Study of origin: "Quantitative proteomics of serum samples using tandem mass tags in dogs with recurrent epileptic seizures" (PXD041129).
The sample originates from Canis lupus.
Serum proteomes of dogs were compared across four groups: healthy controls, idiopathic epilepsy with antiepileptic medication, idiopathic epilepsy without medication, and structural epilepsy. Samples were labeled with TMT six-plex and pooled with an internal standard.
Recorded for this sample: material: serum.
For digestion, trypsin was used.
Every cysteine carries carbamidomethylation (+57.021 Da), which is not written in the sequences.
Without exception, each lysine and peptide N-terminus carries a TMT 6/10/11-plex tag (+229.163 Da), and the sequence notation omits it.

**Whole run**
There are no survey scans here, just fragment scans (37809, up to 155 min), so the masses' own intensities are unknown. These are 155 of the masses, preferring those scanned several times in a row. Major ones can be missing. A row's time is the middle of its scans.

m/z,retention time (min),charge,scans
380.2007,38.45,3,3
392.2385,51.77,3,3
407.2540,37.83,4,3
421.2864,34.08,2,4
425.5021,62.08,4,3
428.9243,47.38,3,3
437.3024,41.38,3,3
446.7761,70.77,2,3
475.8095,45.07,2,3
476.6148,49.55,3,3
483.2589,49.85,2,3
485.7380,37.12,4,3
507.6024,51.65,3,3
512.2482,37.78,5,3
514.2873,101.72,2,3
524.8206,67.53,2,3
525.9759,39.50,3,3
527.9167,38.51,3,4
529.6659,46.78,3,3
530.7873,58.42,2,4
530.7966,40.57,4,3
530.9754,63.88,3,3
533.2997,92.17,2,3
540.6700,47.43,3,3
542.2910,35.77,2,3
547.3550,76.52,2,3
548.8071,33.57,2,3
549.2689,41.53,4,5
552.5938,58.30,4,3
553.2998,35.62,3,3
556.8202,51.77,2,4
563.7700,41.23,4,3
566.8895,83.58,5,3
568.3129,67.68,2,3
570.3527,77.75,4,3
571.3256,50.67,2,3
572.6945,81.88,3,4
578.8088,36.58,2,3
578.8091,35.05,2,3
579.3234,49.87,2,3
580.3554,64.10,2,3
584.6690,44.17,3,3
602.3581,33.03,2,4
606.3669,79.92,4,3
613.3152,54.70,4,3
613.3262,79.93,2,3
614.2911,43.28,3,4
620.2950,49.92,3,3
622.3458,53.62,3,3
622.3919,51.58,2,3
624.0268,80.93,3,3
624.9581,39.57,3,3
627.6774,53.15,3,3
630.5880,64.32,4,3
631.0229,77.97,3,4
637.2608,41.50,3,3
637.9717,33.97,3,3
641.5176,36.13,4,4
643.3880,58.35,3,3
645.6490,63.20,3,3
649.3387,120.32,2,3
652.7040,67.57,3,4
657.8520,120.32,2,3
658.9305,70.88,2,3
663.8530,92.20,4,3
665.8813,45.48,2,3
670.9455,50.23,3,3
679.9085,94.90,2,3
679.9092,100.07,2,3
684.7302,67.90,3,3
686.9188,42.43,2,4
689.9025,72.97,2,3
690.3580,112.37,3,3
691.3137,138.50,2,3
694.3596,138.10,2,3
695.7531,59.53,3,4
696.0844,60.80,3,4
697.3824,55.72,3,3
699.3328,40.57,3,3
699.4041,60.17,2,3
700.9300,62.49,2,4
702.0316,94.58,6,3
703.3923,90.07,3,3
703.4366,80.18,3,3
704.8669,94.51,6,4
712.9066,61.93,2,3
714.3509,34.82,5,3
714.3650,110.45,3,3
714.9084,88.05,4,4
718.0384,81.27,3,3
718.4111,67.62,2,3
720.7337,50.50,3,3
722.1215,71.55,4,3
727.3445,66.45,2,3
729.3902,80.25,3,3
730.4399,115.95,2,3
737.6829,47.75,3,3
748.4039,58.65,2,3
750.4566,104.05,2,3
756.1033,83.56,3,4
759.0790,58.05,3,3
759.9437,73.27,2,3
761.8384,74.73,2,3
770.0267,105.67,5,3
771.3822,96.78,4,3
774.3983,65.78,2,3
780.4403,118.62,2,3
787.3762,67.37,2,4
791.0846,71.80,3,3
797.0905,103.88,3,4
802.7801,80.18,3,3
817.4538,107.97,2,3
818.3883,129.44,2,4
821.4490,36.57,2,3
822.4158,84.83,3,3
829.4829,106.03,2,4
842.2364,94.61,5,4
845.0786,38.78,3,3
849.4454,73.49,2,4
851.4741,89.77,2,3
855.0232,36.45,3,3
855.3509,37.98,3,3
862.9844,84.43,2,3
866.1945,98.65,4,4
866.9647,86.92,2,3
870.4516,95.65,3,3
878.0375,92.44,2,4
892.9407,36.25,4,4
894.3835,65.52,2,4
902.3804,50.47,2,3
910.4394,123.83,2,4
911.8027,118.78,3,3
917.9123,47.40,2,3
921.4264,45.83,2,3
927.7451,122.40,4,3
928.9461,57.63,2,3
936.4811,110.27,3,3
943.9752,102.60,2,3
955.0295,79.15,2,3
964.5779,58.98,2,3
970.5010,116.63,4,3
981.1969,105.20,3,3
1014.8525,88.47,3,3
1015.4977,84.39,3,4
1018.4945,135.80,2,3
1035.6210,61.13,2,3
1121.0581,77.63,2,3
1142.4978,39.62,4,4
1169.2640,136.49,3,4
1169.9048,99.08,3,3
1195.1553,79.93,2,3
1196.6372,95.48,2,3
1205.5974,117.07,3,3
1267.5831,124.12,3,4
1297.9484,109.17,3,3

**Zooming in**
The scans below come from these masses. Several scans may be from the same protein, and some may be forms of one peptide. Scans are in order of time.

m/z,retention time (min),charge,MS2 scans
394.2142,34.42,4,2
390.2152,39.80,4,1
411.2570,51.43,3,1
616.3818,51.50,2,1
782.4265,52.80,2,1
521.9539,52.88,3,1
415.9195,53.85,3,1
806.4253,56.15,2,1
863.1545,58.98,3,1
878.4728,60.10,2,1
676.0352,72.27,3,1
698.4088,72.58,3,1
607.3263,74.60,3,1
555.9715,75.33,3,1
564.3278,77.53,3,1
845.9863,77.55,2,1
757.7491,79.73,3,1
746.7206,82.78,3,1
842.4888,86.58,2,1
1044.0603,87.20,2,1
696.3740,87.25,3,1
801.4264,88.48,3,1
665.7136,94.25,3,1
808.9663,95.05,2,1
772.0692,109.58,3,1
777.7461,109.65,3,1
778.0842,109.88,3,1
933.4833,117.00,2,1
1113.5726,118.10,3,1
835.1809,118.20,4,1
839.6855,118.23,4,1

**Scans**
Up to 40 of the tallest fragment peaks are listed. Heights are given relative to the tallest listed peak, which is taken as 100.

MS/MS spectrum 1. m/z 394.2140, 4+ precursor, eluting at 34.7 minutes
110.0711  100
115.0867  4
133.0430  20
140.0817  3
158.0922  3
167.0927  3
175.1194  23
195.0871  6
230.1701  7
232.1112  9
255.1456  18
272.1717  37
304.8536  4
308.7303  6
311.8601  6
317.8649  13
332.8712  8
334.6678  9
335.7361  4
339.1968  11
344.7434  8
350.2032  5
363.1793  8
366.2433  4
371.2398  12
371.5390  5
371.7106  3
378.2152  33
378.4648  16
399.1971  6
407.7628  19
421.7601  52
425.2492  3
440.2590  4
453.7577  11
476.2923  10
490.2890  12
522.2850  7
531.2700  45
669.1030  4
Candidates: {"M(ox)KN(deam)GHCVPR": "high"}
Source protein: Apolipoprotein M (APOM, A0A8C0MAQ8)
Explained peaks:
110.0711 immonium H
133.0430 immonium C(cam)
158.0922 y1-NH3
167.0927 internal GH-CO
175.1194 y1
195.0871 internal GH
230.1701 intact tag
255.1456 y2-NH3
272.1717 y2
334.6678 y5++
363.1793 y6++
371.2398 y3
378.2152 precursor-CH4SO++++
378.4648 precursor-CH4SO++++ 13C
425.2492 b3++
453.7577 b4++
522.2850 b5++
531.2700 y4

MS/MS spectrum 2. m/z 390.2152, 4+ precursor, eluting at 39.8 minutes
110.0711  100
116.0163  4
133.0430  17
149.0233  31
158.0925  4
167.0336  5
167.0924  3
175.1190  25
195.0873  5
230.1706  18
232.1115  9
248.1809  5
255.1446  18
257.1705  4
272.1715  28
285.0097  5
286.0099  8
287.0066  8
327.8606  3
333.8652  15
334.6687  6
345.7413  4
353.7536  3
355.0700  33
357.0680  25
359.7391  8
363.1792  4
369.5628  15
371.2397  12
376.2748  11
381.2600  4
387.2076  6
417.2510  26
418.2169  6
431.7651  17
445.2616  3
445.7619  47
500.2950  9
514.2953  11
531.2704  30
Against scan 1, the neutral mass is about 16.00 Da lighter. Shared peaks include scan 1's y1, y2, y3, y4, y5++ and y6++. Moved by the same mass, divided by the ion's charge: that scan's b3++ to 417.2510, b4++ to 445.7619, b5++ to 514.2953.
Candidates: {"MKN(deam)GHCVPR": "high"}
Source protein: Apolipoprotein M (APOM, A0A8C0MAQ8)
Explained peaks:
110.0711 immonium H
133.0430 immonium C(cam)
158.0925 y1-NH3
167.0924 internal GH-CO
175.1190 y1
195.0873 internal GH
230.1706 intact tag
255.1446 y2-NH3
272.1715 y2
334.6687 y5++
359.7391 b2++
363.1792 y6++
371.2397 y3
417.2510 b3++
445.7619 b4++
514.2953 b5++
531.2704 y4

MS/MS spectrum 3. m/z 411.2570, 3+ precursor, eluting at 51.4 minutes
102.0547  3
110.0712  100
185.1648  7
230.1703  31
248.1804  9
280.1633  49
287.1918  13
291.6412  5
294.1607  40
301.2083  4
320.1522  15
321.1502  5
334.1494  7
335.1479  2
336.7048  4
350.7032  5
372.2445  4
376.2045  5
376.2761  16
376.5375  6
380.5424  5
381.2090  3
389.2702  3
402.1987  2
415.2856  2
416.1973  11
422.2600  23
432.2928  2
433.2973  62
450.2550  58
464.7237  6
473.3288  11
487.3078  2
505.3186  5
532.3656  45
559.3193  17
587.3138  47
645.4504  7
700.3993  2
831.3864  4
Candidates: {"GYHLVGK": "high"}
Source protein: Sushi domain-containing protein (A0A8C0NXC8)
Explained peaks:
110.0712 immonium H
230.1703 intact tag
287.1918 b1
294.1607 b3++
350.7032 b4++
376.2761 y1
415.2856 y2-H2O
422.2600 a2
433.2973 y2
450.2550 b2
532.3656 y3
559.3193 a3
587.3138 b3
645.4504 y4
700.3993 b4

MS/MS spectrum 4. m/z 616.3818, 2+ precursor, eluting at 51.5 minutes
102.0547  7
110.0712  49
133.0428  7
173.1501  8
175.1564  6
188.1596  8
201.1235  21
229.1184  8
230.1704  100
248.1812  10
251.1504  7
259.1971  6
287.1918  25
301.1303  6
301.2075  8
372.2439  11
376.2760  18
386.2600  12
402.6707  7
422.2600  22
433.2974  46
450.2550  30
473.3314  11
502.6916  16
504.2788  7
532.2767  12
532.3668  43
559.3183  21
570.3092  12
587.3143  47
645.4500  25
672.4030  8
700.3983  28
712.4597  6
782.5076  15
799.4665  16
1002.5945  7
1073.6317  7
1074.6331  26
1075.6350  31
Same neutral mass as scan 3, in a different charge state and at about the same time. The peaks in common include scan 3's b1, b2, b3, b4, y1, y2, y3 and y4.
Candidates: {"GYHLVGK": "high"}
Source protein: Sushi domain-containing protein (A0A8C0NXC8)
Explained peaks:
110.0712 immonium H
230.1704 intact tag
251.1504 internal HL
259.1971 a1
287.1918 b1
301.1303 internal YH
376.2760 y1
422.2600 a2
433.2974 y2
450.2550 b2
532.3668 y3
559.3183 a3
587.3143 b3
645.4500 y4
672.4030 a4
700.3983 b4
782.5076 y5
799.4665 b5

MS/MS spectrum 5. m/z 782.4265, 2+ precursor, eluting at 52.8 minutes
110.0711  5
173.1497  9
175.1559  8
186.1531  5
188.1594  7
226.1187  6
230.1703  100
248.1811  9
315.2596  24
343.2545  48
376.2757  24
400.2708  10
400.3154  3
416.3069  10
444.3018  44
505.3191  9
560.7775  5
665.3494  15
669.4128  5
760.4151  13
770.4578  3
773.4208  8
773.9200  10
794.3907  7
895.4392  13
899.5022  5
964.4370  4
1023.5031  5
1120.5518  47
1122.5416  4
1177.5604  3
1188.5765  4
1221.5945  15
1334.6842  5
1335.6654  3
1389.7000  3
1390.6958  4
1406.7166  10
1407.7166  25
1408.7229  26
Candidates: {"LTPQTECEK": "high"}
Source protein: a variant or close relative of Sushi domain-containing protein (A0A8C0NXC8)
Explained peaks:
226.1187 internal PQ
230.1703 intact tag
315.2596 a1
343.2545 b1
376.2757 y1
416.3069 a2
444.3018 b2
505.3191 y2
560.7775 y7++
665.3494 y3
669.4128 b4
770.4578 b5
773.4208 precursor-H2O++
773.9200 precursor-NH3++
794.3907 y4
895.4392 y5
899.5022 b6
1023.5031 y6
1120.5518 y7
1188.5765 b8
1221.5945 y8

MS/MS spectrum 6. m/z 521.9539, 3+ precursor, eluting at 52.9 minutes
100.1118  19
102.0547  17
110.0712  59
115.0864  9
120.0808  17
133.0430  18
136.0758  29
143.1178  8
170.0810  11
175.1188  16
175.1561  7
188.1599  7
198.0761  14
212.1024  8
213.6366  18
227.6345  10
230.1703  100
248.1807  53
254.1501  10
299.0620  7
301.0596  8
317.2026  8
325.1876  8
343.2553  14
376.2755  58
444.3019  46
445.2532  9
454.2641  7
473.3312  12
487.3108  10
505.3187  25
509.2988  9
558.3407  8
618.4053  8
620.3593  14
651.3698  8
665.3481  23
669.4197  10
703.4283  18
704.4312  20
The same neutral mass as scan 5, in a different charge state and at about the same time. Recurring here: scan 5's b1, b2, b4, y1, y2 and y3.
Candidates: {"LTPQTECEK": "high"}
Source protein: a variant or close relative of Sushi domain-containing protein (A0A8C0NXC8)
Explained peaks:
102.0547 immonium E
133.0430 immonium C(cam)
230.1703 intact tag
343.2553 b1
376.2755 y1
444.3019 b2
487.3108 y2-H2O
505.3187 y2
665.3481 y3
669.4197 b4

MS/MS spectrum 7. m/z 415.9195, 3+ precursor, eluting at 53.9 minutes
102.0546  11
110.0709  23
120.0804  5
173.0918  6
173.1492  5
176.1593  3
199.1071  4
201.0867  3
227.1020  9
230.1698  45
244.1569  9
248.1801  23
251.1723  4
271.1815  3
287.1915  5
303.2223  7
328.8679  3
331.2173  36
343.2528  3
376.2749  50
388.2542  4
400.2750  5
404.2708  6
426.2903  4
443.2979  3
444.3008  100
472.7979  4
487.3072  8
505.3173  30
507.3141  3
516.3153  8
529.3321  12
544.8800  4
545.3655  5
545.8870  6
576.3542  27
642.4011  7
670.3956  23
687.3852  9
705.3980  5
Candidates: {"PLTEAEK": "low", "ITPEEAK": "very low", "ITPEAEK": "very low"}
Explained peaks under the best match:
102.0546 immonium E
230.1698 intact tag
244.1569 y2-H2O++
376.2749 y1
487.3072 y2-H2O
505.3173 y2
576.3542 y3
642.4011 a4
670.3956 b4
687.3852 y4-H2O
705.3980 y4

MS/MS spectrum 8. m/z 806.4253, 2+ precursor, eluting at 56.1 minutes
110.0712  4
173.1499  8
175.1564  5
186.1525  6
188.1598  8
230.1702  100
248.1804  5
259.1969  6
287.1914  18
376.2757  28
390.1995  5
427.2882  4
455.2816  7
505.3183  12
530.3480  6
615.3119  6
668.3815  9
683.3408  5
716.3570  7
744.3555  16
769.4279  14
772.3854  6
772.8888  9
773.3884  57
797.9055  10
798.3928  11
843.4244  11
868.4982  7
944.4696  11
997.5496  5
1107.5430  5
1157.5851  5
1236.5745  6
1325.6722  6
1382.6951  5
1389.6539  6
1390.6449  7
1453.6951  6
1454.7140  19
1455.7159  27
Candidates: {"GPACEVTYEK": "high"}
Source protein: Complement component C8 beta chain (C8B, A0A8C0LYP7)
Explained peaks:
230.1702 intact tag
259.1969 a1
287.1914 b1
376.2757 y1
427.2882 a3
455.2816 b3
505.3183 y2
615.3119 b4
668.3815 y3
716.3570 a5
744.3555 b5
769.4279 y4
797.9055 precursor-NH3++
843.4244 b6
868.4982 y5
944.4696 b7
997.5496 y6
1107.5430 b8
1236.5745 b9
1325.6722 y9

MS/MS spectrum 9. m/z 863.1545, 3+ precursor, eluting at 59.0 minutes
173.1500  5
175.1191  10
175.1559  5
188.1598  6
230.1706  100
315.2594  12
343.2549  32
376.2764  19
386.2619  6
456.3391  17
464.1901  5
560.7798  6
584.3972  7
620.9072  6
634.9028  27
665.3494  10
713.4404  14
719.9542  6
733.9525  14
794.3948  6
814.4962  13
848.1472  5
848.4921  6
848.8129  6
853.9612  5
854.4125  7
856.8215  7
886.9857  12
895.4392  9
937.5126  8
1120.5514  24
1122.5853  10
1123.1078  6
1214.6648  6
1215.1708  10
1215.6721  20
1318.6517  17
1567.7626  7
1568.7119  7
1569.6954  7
Candidates: {"LIQETPKPTPQTECEK at M+1": "high"}
Source protein: Sushi domain-containing protein (A0A8C0NXC8)
Explained peaks:
230.1706 intact tag
315.2594 a1
343.2549 b1
376.2764 y1
456.3391 b2
560.7798 y7++
584.3972 b3
634.9028 b7++
665.3494 y3
713.4404 b4
733.9525 b9++
794.3948 y4
814.4962 b5
856.8215 precursor-H2O+++
886.9857 y11++
895.4392 y5
937.5126 y12++
1120.5514 y7
1318.6517 y9

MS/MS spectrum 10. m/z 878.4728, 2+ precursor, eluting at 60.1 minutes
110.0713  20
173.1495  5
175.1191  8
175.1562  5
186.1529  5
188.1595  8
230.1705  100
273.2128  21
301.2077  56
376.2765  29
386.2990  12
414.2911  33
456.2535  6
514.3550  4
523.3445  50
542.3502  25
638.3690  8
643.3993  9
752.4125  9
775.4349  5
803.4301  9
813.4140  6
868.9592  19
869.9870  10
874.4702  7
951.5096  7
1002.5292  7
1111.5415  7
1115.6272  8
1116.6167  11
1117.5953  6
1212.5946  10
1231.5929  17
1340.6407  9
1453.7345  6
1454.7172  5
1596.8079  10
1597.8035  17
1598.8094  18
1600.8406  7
Candidates: {"AIQTCAQNDFK at M+2": "high"}
Source protein: Complement component C8 beta chain (C8B, A0A8C0LYP7)
Explained peaks:
230.1705 intact tag
273.2128 a1
301.2077 b1
376.2765 y1
386.2990 a2
414.2911 b2
514.3550 a3
523.3445 y2
542.3502 b3
638.3690 y3
643.3993 b4
752.4125 y4
775.4349 a5
803.4301 b5
868.9592 precursor-NH3++
874.4702 b6
951.5096 y6
1002.5292 b7
1111.5415 y7
1212.5946 y8
1231.5929 b9
1340.6407 y9
1453.7345 y10

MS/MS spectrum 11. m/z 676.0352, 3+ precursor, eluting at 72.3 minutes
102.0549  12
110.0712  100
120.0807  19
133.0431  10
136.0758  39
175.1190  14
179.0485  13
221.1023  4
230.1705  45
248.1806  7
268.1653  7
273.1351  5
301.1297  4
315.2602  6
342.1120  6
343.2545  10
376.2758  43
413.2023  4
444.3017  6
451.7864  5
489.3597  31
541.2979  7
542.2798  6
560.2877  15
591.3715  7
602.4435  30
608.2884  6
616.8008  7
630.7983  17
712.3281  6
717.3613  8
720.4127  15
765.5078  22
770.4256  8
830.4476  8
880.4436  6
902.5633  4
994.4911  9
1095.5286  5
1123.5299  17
Candidates: {"ITFECNEHYILK at M+1": "high"}
Source protein: Sushi domain-containing protein (A0A8C0NXC8)
Explained peaks:
102.0549 immonium E
110.0712 immonium H
120.0807 immonium F
133.0431 immonium C(cam)
136.0758 immonium Y
230.1705 intact tag
273.1351 internal HY-CO
301.1297 internal HY
315.2602 a1
343.2545 b1
376.2758 y1
444.3017 b2
451.7864 y5++
489.3597 y2
591.3715 b3
602.4435 y3
630.7983 b8++
712.3281 b9++
720.4127 b4
765.5078 y4
880.4436 b5
902.5633 y5
994.4911 b6
1095.5286 a7
1123.5299 b7

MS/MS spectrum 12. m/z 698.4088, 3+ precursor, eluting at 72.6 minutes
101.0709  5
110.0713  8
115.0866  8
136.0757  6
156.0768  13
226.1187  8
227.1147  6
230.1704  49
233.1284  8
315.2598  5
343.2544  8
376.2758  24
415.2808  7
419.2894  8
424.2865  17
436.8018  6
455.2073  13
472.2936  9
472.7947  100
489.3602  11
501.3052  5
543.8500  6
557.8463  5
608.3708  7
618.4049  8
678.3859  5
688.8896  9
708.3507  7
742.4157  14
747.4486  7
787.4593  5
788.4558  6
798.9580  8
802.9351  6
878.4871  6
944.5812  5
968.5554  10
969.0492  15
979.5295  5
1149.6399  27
Candidates: {"LKEN(deam)GLTMEELK": "high"}
Source protein: Sushi domain-containing protein (A0A8C0NXC8)
Explained peaks:
230.1704 intact tag
315.2598 a1
343.2544 b1
376.2758 y1
415.2808 b3++
472.7947 b4++
489.3602 y2
501.3052 b5++
557.8463 b6++
608.3708 b7++
618.4049 y3
747.4486 y4
802.9351 b10++
878.4871 y5
944.5812 b4
979.5295 y6
1149.6399 y8

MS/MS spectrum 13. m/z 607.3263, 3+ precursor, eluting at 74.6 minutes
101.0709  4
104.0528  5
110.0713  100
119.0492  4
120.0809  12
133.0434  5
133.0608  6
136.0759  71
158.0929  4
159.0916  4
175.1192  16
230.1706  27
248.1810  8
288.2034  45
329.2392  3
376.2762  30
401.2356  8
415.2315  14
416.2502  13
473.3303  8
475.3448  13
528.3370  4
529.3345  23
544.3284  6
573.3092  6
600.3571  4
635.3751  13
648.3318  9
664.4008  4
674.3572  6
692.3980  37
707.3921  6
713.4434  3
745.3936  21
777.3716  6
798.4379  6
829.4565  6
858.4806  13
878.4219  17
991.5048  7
Candidates: {"WIYHLTEGSTDLR": "fairly high"}
Source protein: Apolipoprotein M (APOM, A0A8C0MAQ8)
Explained peaks:
110.0713 immonium H
136.0759 immonium Y
158.0929 y1-NH3
159.0916 immonium W
175.1192 y1
230.1706 intact tag
288.2034 y2
415.2315 b4++
416.2502 b1
529.3345 b2
648.3318 y6
664.4008 a3
692.3980 b3
777.3716 y7
829.4565 b4
878.4219 y8
991.5048 y9

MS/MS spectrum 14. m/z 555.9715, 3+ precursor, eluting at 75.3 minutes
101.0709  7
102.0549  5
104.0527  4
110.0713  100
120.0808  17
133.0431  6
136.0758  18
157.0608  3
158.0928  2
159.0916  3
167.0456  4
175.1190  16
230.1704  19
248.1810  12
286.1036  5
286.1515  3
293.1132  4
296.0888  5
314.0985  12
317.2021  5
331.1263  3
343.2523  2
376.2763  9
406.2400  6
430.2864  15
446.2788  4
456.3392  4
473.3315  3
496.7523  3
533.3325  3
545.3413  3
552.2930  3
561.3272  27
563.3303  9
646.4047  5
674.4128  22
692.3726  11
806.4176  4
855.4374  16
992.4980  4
Candidates: {"SLMLHYEFLQR": "high"}
Source protein: Complement component C8 beta chain (C8B, A0A8C0LYP7)
Explained peaks:
101.0709 immonium Q
102.0549 immonium E
104.0527 immonium M
110.0713 immonium H
120.0808 immonium F
136.0758 immonium Y
158.0928 y1-NH3
175.1190 y1
230.1704 intact tag
286.1515 y2-NH3
293.1132 internal YE
317.2021 b1
406.2400 b5++
430.2864 b2
496.7523 y7++
533.3325 a3
552.2930 b7++
561.3272 b3
563.3303 y4
674.4128 b4
692.3726 y5
855.4374 y6
992.4980 y7

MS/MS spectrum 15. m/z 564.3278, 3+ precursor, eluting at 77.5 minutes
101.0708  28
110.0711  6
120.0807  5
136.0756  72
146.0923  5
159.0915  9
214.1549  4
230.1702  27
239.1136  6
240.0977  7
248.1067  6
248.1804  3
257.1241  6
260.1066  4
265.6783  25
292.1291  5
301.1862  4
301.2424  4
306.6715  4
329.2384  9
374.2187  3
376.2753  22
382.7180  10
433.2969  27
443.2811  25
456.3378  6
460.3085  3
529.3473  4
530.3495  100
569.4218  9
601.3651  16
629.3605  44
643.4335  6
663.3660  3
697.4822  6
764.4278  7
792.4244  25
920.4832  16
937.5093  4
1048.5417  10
Candidates: {"VNWYQQLPGK": "high"}
Source protein: Ig-like domain-containing protein (A0A8C0NYX6)
Explained peaks:
101.0708 immonium Q
136.0756 immonium Y
159.0915 immonium W
230.1702 intact tag
257.1241 internal QQ
265.6783 y3++
292.1291 internal YQ
301.2424 a1
329.2384 b1
376.2753 y1
433.2969 y2
443.2811 b2
530.3495 y3
601.3651 a3
629.3605 b3
643.4335 y4
764.4278 a4
792.4244 b4
920.4832 b5
1048.5417 b6

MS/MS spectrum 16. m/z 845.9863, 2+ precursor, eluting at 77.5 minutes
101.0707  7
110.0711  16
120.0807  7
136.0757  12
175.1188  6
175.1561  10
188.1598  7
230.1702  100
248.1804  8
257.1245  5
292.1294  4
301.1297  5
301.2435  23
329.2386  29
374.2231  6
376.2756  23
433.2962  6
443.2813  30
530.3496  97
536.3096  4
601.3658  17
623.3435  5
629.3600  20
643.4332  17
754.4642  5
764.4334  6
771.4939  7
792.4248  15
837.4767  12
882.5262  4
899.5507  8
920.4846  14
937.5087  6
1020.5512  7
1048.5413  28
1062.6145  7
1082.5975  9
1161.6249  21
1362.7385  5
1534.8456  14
Same neutral mass as scan 15, in a different charge state and at about the same time. The peaks in common include scan 15's b3, b4, b5, b6, y1, y2, y3 and y4.
Candidates: {"VNWYQQLPGK": "high"}
Source protein: Ig-like domain-containing protein (A0A8C0NYX6)
Explained peaks:
101.0707 immonium Q
136.0757 immonium Y
230.1702 intact tag
257.1245 internal QQ
292.1294 internal YQ
301.1297 internal NW
301.2435 a1
329.2386 b1
376.2756 y1
433.2962 y2
443.2813 b2
530.3496 y3
601.3658 a3
629.3600 b3
643.4332 y4
754.4642 y5-NH3
764.4334 a4
771.4939 y5
792.4248 b4
837.4767 precursor-NH3++
882.5262 y6-NH3
899.5507 y6
920.4846 b5
1020.5512 a6
1048.5413 b6
1062.6145 y7
1161.6249 b7
1362.7385 y9

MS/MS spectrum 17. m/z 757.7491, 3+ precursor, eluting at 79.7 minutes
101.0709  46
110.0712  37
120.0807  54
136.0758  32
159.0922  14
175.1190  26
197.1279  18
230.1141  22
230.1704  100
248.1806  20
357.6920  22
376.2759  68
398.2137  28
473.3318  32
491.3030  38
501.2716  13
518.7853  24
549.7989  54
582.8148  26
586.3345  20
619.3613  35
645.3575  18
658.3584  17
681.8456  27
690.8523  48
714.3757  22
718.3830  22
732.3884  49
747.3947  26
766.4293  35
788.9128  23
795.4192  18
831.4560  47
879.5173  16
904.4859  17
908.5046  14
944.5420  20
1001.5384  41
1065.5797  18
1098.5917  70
Candidates: {"WTQSVLTQPPSVSGTLGQR": "high"}
Source protein: Ig-like domain-containing protein (A0A8C0NYX6)
Explained peaks:
101.0709 immonium Q
159.0922 immonium W
175.1190 y1
230.1704 intact tag
501.2716 y10++
549.7989 y11++
645.3575 b3
714.3757 b4-H2O
718.3830 y7
732.3884 b4
831.4560 b5
904.4859 y9
944.5420 b6
1001.5384 y10
1098.5917 y11

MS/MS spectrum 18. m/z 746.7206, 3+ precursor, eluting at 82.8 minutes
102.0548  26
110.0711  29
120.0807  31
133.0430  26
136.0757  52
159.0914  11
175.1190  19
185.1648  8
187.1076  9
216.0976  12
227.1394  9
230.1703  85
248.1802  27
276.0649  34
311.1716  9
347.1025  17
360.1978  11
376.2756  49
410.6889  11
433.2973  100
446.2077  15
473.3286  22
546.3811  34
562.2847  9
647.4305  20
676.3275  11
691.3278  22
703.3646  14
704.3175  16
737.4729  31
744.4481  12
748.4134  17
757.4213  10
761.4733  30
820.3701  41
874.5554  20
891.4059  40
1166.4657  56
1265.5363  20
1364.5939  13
Candidates: {"MSNEEACDVVINTLGK": "high"}
Source protein: Polymeric immunoglobulin receptor (PIGR, A0A8C0NZ07)
Explained peaks:
102.0548 immonium E
133.0430 immonium C(cam)
216.0976 internal NT
230.1703 intact tag
276.0649 internal CD
347.1025 internal ACD
376.2756 y1
433.2973 y2
546.3811 y3
562.2847 b3
647.4305 y4
691.3278 b4
744.4481 y5-NH3
761.4733 y5
820.3701 b5
874.5554 y6
891.4059 b6
1166.4657 b8
1265.5363 b9
1364.5939 b10

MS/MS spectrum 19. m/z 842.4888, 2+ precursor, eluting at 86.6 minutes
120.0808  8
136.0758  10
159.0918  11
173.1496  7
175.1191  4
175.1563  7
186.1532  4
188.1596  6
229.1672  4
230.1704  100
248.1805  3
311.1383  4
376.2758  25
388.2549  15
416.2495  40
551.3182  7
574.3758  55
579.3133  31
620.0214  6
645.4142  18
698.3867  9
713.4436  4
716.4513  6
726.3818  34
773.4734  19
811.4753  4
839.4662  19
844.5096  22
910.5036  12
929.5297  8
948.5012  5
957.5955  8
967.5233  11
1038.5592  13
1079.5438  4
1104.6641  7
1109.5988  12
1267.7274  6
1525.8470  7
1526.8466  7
Candidates: {"WYFIAGAAPTK at M+1": "high"}
Source protein: Apolipoprotein M (APOM, A0A8C0MAQ8)
Explained peaks:
120.0808 immonium F
136.0758 immonium Y
159.0918 immonium W
230.1704 intact tag
311.1383 internal YF
376.2758 y1
388.2549 a1
416.2495 b1
551.3182 a2
574.3758 y3
579.3133 b2
645.4142 y4
698.3867 a3
716.4513 y5
726.3818 b3
773.4734 y6
811.4753 a4
839.4662 b4
844.5096 y7
910.5036 b5
957.5955 y8
967.5233 b6
1038.5592 b7
1104.6641 y9
1109.5988 b8
1267.7274 y10

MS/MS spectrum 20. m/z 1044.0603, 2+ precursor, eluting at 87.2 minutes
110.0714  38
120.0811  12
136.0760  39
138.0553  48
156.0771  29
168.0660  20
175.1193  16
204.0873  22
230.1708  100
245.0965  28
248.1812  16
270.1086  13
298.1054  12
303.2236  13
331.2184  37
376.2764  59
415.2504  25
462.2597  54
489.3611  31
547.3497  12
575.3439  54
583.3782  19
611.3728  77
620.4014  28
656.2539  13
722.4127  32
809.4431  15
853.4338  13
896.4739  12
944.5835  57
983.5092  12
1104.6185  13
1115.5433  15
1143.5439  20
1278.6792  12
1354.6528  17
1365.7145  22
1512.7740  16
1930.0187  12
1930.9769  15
Candidates: {"TMLFSSSCPGGIMLK": "high"}
Source protein: Apolipoprotein M (APOM, A0A8C0MAQ8)
Explained peaks:
120.0811 immonium F
230.1708 intact tag
303.2236 a1
331.2184 b1
376.2764 y1
462.2597 b2
489.3611 y2
547.3497 a3
575.3439 b3
620.4014 y3
722.4127 b4
809.4431 b5
896.4739 b6
944.5835 y7
983.5092 b7
1104.6185 y8
1115.5433 a8
1143.5439 b8
1278.6792 y10
1365.7145 y11
1512.7740 y12

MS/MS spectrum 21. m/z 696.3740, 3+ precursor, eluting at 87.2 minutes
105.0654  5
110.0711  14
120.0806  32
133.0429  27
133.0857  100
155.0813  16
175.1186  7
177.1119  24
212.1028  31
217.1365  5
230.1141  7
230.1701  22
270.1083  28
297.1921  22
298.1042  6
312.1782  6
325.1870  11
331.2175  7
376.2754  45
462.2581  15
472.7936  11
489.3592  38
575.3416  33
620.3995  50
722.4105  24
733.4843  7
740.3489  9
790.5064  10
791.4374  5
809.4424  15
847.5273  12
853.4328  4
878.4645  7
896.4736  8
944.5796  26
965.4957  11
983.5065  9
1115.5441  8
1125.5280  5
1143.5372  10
Same neutral mass as scan 20, at another charge and at about the same time. The peaks in common include scan 20's b5, b6, b7, b8, y1, y2, y3 and y7.
Candidates: {"TMLFSSSCPGGIMLK": "high"}
Source protein: Apolipoprotein M (APOM, A0A8C0MAQ8)
Explained peaks:
120.0806 immonium F
133.0429 immonium C(cam)
155.0813 internal PG
212.1028 internal PGG
230.1701 intact tag
325.1870 internal PGGI
331.2175 b1
376.2754 y1
462.2581 b2
472.7936 y7++
489.3592 y2
575.3416 b3
620.3995 y3
722.4105 b4
733.4843 y4
790.5064 y5
791.4374 b5-H2O
809.4424 b5
847.5273 y6
878.4645 b6-H2O
896.4736 b6
944.5796 y7
965.4957 b7-H2O
983.5065 b7
1115.5441 a8
1125.5280 b8-H2O
1143.5372 b8

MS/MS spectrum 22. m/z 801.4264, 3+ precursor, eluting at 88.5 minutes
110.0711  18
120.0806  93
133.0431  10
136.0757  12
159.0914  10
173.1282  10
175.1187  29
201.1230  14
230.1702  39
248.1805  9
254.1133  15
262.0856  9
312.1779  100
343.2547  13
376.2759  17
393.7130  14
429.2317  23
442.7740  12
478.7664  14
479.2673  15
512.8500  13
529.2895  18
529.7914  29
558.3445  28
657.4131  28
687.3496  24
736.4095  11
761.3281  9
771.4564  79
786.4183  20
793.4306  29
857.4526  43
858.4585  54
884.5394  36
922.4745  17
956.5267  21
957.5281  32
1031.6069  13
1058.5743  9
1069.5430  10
Candidates: {"LASGVNLFTNSFEGPVLDHR": "high"}
Source protein: Complement component C8 beta chain (C8B, A0A8C0LYP7)
Explained peaks:
110.0711 immonium H
120.0806 immonium F
175.1187 y1
230.1702 intact tag
312.1779 y2
343.2547 b1
558.3445 b4
657.4131 b5
736.4095 y6
771.4564 b6
793.4306 y7
884.5394 b7
922.4745 y8
1031.6069 b8
1069.5430 y9

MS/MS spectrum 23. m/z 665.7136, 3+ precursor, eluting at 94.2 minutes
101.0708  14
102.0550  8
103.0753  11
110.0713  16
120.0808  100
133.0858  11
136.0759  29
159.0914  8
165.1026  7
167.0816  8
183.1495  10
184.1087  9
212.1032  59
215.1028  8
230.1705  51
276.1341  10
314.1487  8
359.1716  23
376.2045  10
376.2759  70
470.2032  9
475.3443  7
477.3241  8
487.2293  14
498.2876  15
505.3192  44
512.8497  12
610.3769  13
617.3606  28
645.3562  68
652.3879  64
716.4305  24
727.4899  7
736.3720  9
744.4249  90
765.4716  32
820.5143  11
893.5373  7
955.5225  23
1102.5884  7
Candidates: {"PGGGFVPNFQLFEK": "fairly high"}
Source protein: Glutathione peroxidase (GPX3, A0A8C0RBQ1)
Explained peaks:
101.0708 immonium Q
102.0550 immonium E
120.0808 immonium F
184.1087 internal PN-CO
212.1032 internal PN
230.1705 intact tag
276.1341 internal FQ
359.1716 internal PNF
376.2759 y1
487.2293 internal PNFQ
498.2876 b4
505.3192 y2
617.3606 a5
645.3562 b5
652.3879 y3
716.4305 a6
744.4249 b6
765.4716 y4
893.5373 y5
955.5225 b8
1102.5884 b9

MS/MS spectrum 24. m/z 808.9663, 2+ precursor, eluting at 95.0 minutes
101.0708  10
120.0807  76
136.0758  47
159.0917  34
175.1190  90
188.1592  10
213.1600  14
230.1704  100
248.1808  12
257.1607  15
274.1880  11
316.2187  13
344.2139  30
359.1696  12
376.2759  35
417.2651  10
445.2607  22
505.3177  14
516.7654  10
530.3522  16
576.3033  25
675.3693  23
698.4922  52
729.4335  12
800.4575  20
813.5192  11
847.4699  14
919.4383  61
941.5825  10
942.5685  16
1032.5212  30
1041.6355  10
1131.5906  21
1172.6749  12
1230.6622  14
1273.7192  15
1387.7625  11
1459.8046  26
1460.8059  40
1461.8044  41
Candidates: {"NTMVEDLVVLVR": "high"}
Source protein: Complement component C8 beta chain (C8B, A0A8C0LYP7)
Explained peaks:
175.1190 y1
213.1600 internal LV
230.1704 intact tag
257.1607 y2-NH3
274.1880 y2
316.2187 a1
344.2139 b1
417.2651 a2
445.2607 b2
576.3033 b3
675.3693 b4
698.4922 y6
800.4575 precursor-NH3++
813.5192 y7
919.4383 b6
942.5685 y8
1032.5212 b7
1041.6355 y9
1131.5906 b8
1172.6749 y10
1230.6622 b9
1273.7192 y11

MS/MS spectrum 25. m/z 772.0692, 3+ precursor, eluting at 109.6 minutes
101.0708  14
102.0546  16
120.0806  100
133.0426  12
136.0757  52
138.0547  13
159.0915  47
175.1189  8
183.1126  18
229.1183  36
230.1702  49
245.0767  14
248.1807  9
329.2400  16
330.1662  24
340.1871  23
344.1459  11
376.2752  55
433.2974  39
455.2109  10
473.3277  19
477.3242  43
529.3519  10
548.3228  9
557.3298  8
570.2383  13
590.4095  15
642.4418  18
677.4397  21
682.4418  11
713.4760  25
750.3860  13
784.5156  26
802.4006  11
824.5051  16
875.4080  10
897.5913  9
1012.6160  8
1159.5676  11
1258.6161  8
Candidates: {"IPEIFEFGISMASDN(deam)GK": "low"}
Source protein: Complement component C8 beta chain (C8B, A0A8C0LYP7), if the peptide is right
Explained peaks:
102.0546 immonium E
120.0806 immonium F
230.1702 intact tag
340.1871 internal PEI
376.2752 y1
433.2974 y2
548.3228 y3
682.4418 b4
750.3860 y5

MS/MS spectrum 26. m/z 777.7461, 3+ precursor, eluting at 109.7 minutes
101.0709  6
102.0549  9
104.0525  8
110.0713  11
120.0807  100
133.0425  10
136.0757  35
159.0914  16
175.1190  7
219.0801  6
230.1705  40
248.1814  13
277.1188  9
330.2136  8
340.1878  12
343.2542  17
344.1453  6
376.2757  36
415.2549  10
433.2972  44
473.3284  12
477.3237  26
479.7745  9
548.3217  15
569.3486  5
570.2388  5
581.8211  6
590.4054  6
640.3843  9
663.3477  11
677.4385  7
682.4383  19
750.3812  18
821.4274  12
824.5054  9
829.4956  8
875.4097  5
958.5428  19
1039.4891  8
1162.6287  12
Candidates: {"IPEIFEFGISM(ox)ASDN(deam)GK at M+1": "fairly high"}
Source protein: Complement component C8 beta chain (C8B, A0A8C0LYP7)
Explained peaks:
102.0549 immonium E
104.0525 immonium M
120.0807 immonium F
219.0801 internal M(ox)A
230.1705 intact tag
277.1188 internal FE
340.1878 internal PEI
343.2542 b1
376.2757 y1
433.2972 y2
548.3217 y3
569.3486 b3
663.3477 y4
682.4383 b4
750.3812 y5
821.4274 y6
829.4956 b5
958.5428 b6
1162.6287 b8

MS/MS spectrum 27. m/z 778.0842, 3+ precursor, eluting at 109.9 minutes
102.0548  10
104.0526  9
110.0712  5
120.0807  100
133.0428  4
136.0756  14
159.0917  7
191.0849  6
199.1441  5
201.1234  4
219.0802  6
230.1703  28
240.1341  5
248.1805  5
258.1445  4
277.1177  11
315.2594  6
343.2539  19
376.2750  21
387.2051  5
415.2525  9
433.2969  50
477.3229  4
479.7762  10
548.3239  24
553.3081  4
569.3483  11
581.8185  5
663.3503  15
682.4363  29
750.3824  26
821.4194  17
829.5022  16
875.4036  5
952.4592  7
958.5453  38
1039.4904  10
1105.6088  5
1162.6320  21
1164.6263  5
Candidates: {"IPEIFEFGISM(ox)ASDN(deam)GK at M+2": "fairly high"}
Source protein: Complement component C8 beta chain (C8B, A0A8C0LYP7)
Explained peaks:
102.0548 immonium E
104.0526 immonium M
120.0807 immonium F
191.0849 internal M(ox)A-CO
201.1234 internal IS
219.0802 internal M(ox)A
230.1703 intact tag
240.1341 internal GIS-H2O
258.1445 internal GIS
277.1177 internal FE
315.2594 a1
343.2539 b1
376.2750 y1
433.2969 y2
548.3239 y3
569.3483 b3
663.3503 y4
682.4363 b4
750.3824 y5
821.4194 y6
829.5022 b5
958.5453 b6
1105.6088 b7
1162.6320 b8

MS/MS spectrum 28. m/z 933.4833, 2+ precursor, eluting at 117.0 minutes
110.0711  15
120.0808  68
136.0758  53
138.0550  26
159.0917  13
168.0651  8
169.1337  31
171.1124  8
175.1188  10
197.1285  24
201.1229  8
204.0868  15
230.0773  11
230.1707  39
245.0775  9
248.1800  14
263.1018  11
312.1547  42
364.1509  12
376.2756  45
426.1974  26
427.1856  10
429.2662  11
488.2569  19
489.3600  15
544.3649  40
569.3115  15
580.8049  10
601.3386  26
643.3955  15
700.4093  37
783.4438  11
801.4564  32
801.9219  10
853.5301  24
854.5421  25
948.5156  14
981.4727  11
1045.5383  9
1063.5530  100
Candidates: {"EELVTFDPVDNIVF": "medium"}
Source protein: Apolipoprotein M (APOM, A0A8C0MAQ8), if the peptide is right
Explained peaks:
120.0808 immonium F
230.1707 intact tag
312.1547 internal DPV
364.1509 internal TFD
426.1974 internal PVDN
427.1856 internal DPVD
488.2569 b2
601.3386 b3
700.4093 b4
783.4438 b5-H2O
801.4564 b5
1045.5383 b7-H2O
1063.5530 b7

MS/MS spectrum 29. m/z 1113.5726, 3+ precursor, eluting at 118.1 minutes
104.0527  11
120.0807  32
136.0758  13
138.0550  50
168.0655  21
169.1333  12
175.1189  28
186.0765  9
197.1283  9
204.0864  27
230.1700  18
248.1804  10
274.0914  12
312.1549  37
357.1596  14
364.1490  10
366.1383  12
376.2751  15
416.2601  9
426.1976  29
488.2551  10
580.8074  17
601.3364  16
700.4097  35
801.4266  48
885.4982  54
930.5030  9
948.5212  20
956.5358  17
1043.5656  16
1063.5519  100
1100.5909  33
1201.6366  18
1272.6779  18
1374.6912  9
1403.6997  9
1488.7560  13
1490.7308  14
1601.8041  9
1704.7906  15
Candidates: {"EELVTFDPVDNIVFSMATGSAPMQLQLR at M+1": "high"}
Source protein: Apolipoprotein M (APOM, A0A8C0MAQ8)
Explained peaks:
104.0527 immonium M
120.0807 immonium F
169.1333 internal PV-CO
175.1189 y1
197.1283 internal PV
230.1700 intact tag
312.1549 internal DPV
357.1596 internal PMQ
364.1490 internal TFD
416.2601 y3
426.1976 internal PVDN
488.2551 b2
601.3364 b3
700.4097 b4
885.4982 y7
930.5030 b6-H2O
948.5212 b6
956.5358 y8
1043.5656 y9
1063.5519 b7
1100.5909 y10
1201.6366 y11
1272.6779 y12
1374.6912 b10
1403.6997 y13
1488.7560 b11
1490.7308 y14
1601.8041 b12

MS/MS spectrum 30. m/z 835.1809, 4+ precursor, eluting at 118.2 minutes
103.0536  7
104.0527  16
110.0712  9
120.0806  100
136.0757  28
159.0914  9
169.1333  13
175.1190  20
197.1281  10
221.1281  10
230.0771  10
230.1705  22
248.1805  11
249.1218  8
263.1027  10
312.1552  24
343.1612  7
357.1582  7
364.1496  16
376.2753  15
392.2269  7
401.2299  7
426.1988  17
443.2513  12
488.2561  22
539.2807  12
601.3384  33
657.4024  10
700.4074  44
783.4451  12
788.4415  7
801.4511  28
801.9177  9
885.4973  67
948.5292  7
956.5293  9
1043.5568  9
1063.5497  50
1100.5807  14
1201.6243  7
Candidates: {"EELVTFDPVDNIVFSMATGSAPMQLQLR": "high"}
Source protein: Apolipoprotein M (APOM, A0A8C0MAQ8)
Explained peaks:
104.0527 immonium M
120.0806 immonium F
169.1333 internal PV-CO
175.1190 y1
197.1281 internal PV
221.1281 internal TF-CO
230.0771 internal DN
230.1705 intact tag
249.1218 internal TF
263.1027 internal FD
312.1552 internal DPV
343.1612 internal DNI
357.1582 internal PMQ
364.1496 internal TFD
426.1988 internal PVDN
443.2513 y7++
488.2561 b2
539.2807 internal PVDNI
601.3384 b3
657.4024 y5
700.4074 b4
783.4451 b5-H2O
788.4415 y6
801.4511 b5
885.4973 y7
948.5292 b6
956.5293 y8
1043.5568 y9
1063.5497 b7
1100.5807 y10
1201.6243 y11

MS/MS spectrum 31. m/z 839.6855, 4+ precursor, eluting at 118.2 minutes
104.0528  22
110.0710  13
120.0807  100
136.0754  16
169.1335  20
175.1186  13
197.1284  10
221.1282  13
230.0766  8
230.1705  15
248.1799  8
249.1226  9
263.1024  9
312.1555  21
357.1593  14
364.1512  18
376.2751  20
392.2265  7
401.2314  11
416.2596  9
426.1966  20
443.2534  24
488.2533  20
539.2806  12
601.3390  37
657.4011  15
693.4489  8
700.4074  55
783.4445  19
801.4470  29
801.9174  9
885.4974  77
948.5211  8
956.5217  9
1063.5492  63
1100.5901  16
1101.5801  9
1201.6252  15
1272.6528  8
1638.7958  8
Candidates: {"EELVTFDPVDNIVFSM(ox)ATGSAPMQLQLR at M+2": "medium", "EELVTFDP(ox)VDNIVFSMATGSAPMQLQLR at M+2": "very low", "EELVTFDPVDN(deam)IVFSM(ox)ATGSAPMQLQLR at M+1": "very low"}
Source protein: Apolipoprotein M (APOM, A0A8C0MAQ8)
Explained peaks under the best match:
104.0528 immonium M
120.0807 immonium F
169.1335 internal PV-CO
175.1186 y1
197.1284 internal PV
221.1282 internal TF-CO
230.0766 internal DN
230.1705 intact tag
249.1226 internal TF
263.1024 internal FD
312.1555 internal DPV
357.1593 internal PMQ
364.1512 internal TFD
416.2596 y3
426.1966 internal PVDN
443.2534 y7++
488.2533 b2
539.2806 internal PVDNI
601.3390 b3
657.4011 y5
700.4074 b4
783.4445 b5-H2O
801.4470 b5
885.4974 y7
948.5211 b6
956.5217 y8
1063.5492 b7
1100.5901 y10
1201.6252 y11
1272.6528 y12

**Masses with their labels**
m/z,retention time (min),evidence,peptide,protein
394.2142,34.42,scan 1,M(ox)KN(deam)GHCVPR,APOM
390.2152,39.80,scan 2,MKN(deam)GHCVPR,APOM
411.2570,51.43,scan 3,GYHLVGK,Sushi domain-containing protein (A0A8C0NXC8)
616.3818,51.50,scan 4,GYHLVGK,Sushi domain-containing protein (A0A8C0NXC8)
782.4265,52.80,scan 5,LTPQTECEK,a variant or close relative of Sushi domain-containing protein (A0A8C0NXC8)
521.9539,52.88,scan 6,LTPQTECEK,a variant or close relative of Sushi domain-containing protein (A0A8C0NXC8)
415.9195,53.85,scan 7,PLTEAEK (only a guess),-
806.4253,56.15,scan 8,GPACEVTYEK,C8B
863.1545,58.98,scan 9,LIQETPKPTPQTECEK at M+1,Sushi domain-containing protein (A0A8C0NXC8)
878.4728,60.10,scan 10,AIQTCAQNDFK at M+2,C8B
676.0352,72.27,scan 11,ITFECNEHYILK at M+1,Sushi domain-containing protein (A0A8C0NXC8)
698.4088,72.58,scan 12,LKEN(deam)GLTMEELK,Sushi domain-containing protein (A0A8C0NXC8)
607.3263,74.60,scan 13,WIYHLTEGSTDLR,APOM
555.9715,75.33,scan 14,SLMLHYEFLQR,C8B
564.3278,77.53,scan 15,VNWYQQLPGK,Ig-like domain-containing protein (A0A8C0NYX6)
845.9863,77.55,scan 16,VNWYQQLPGK,Ig-like domain-containing protein (A0A8C0NYX6)
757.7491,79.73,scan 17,WTQSVLTQPPSVSGTLGQR,Ig-like domain-containing protein (A0A8C0NYX6)
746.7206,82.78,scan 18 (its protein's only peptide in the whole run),MSNEEACDVVINTLGK,PIGR (rests on one peptide)
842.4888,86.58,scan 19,WYFIAGAAPTK at M+1,APOM
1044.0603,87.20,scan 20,TMLFSSSCPGGIMLK,APOM
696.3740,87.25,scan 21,TMLFSSSCPGGIMLK,APOM
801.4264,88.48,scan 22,LASGVNLFTNSFEGPVLDHR,C8B
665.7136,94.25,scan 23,PGGGFVPNFQLFEK,GPX3
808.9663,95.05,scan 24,NTMVEDLVVLVR,C8B
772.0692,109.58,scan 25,IPEIFEFGISMASDN(deam)GK (only a guess),"C8B, if the peptide is right"
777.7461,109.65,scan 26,IPEIFEFGISM(ox)ASDN(deam)GK at M+1,C8B
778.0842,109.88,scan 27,IPEIFEFGISM(ox)ASDN(deam)GK at M+2,C8B
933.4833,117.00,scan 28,EELVTFDPVDNIVF (uncertain),"APOM, if the peptide is right"
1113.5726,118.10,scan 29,EELVTFDPVDNIVFSMATGSAPMQLQLR at M+1,APOM
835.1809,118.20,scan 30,EELVTFDPVDNIVFSMATGSAPMQLQLR,APOM
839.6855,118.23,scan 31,EELVTFDPVDNIVFSM(ox)ATGSAPMQLQLR at M+2 (modification uncertain),APOM

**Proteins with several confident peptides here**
- Scans 1, 2, 13, 19, 20, 21, 29, 30 and 31: 5 peptides of Apolipoprotein M (APOM, A0A8C0MAQ8). These scans cover residues 47-85, 90-98, 100-112 and 121-135 of its 188 residues. Scan 28 may belong here too.
- Scans 3, 4, 5, 6, 9, 11 and 12: 5 peptides of Sushi domain-containing protein (A0A8C0NXC8) or of its close relatives.
- Scans 8, 10, 14, 22, 24, 26 and 27: 6 peptides of Complement component C8 beta chain (C8B, A0A8C0LYP7). These scans cover residues 175-194, 260-276, 310-320, 374-384, 417-428 and 531-540 of its 590 residues. Scan 25 may belong here too.
- Scans 15, 16 and 17: 2 peptides of Ig-like domain-containing protein (A0A8C0NYX6). These scans cover residues 18-36 and 59-68 of its 237 residues.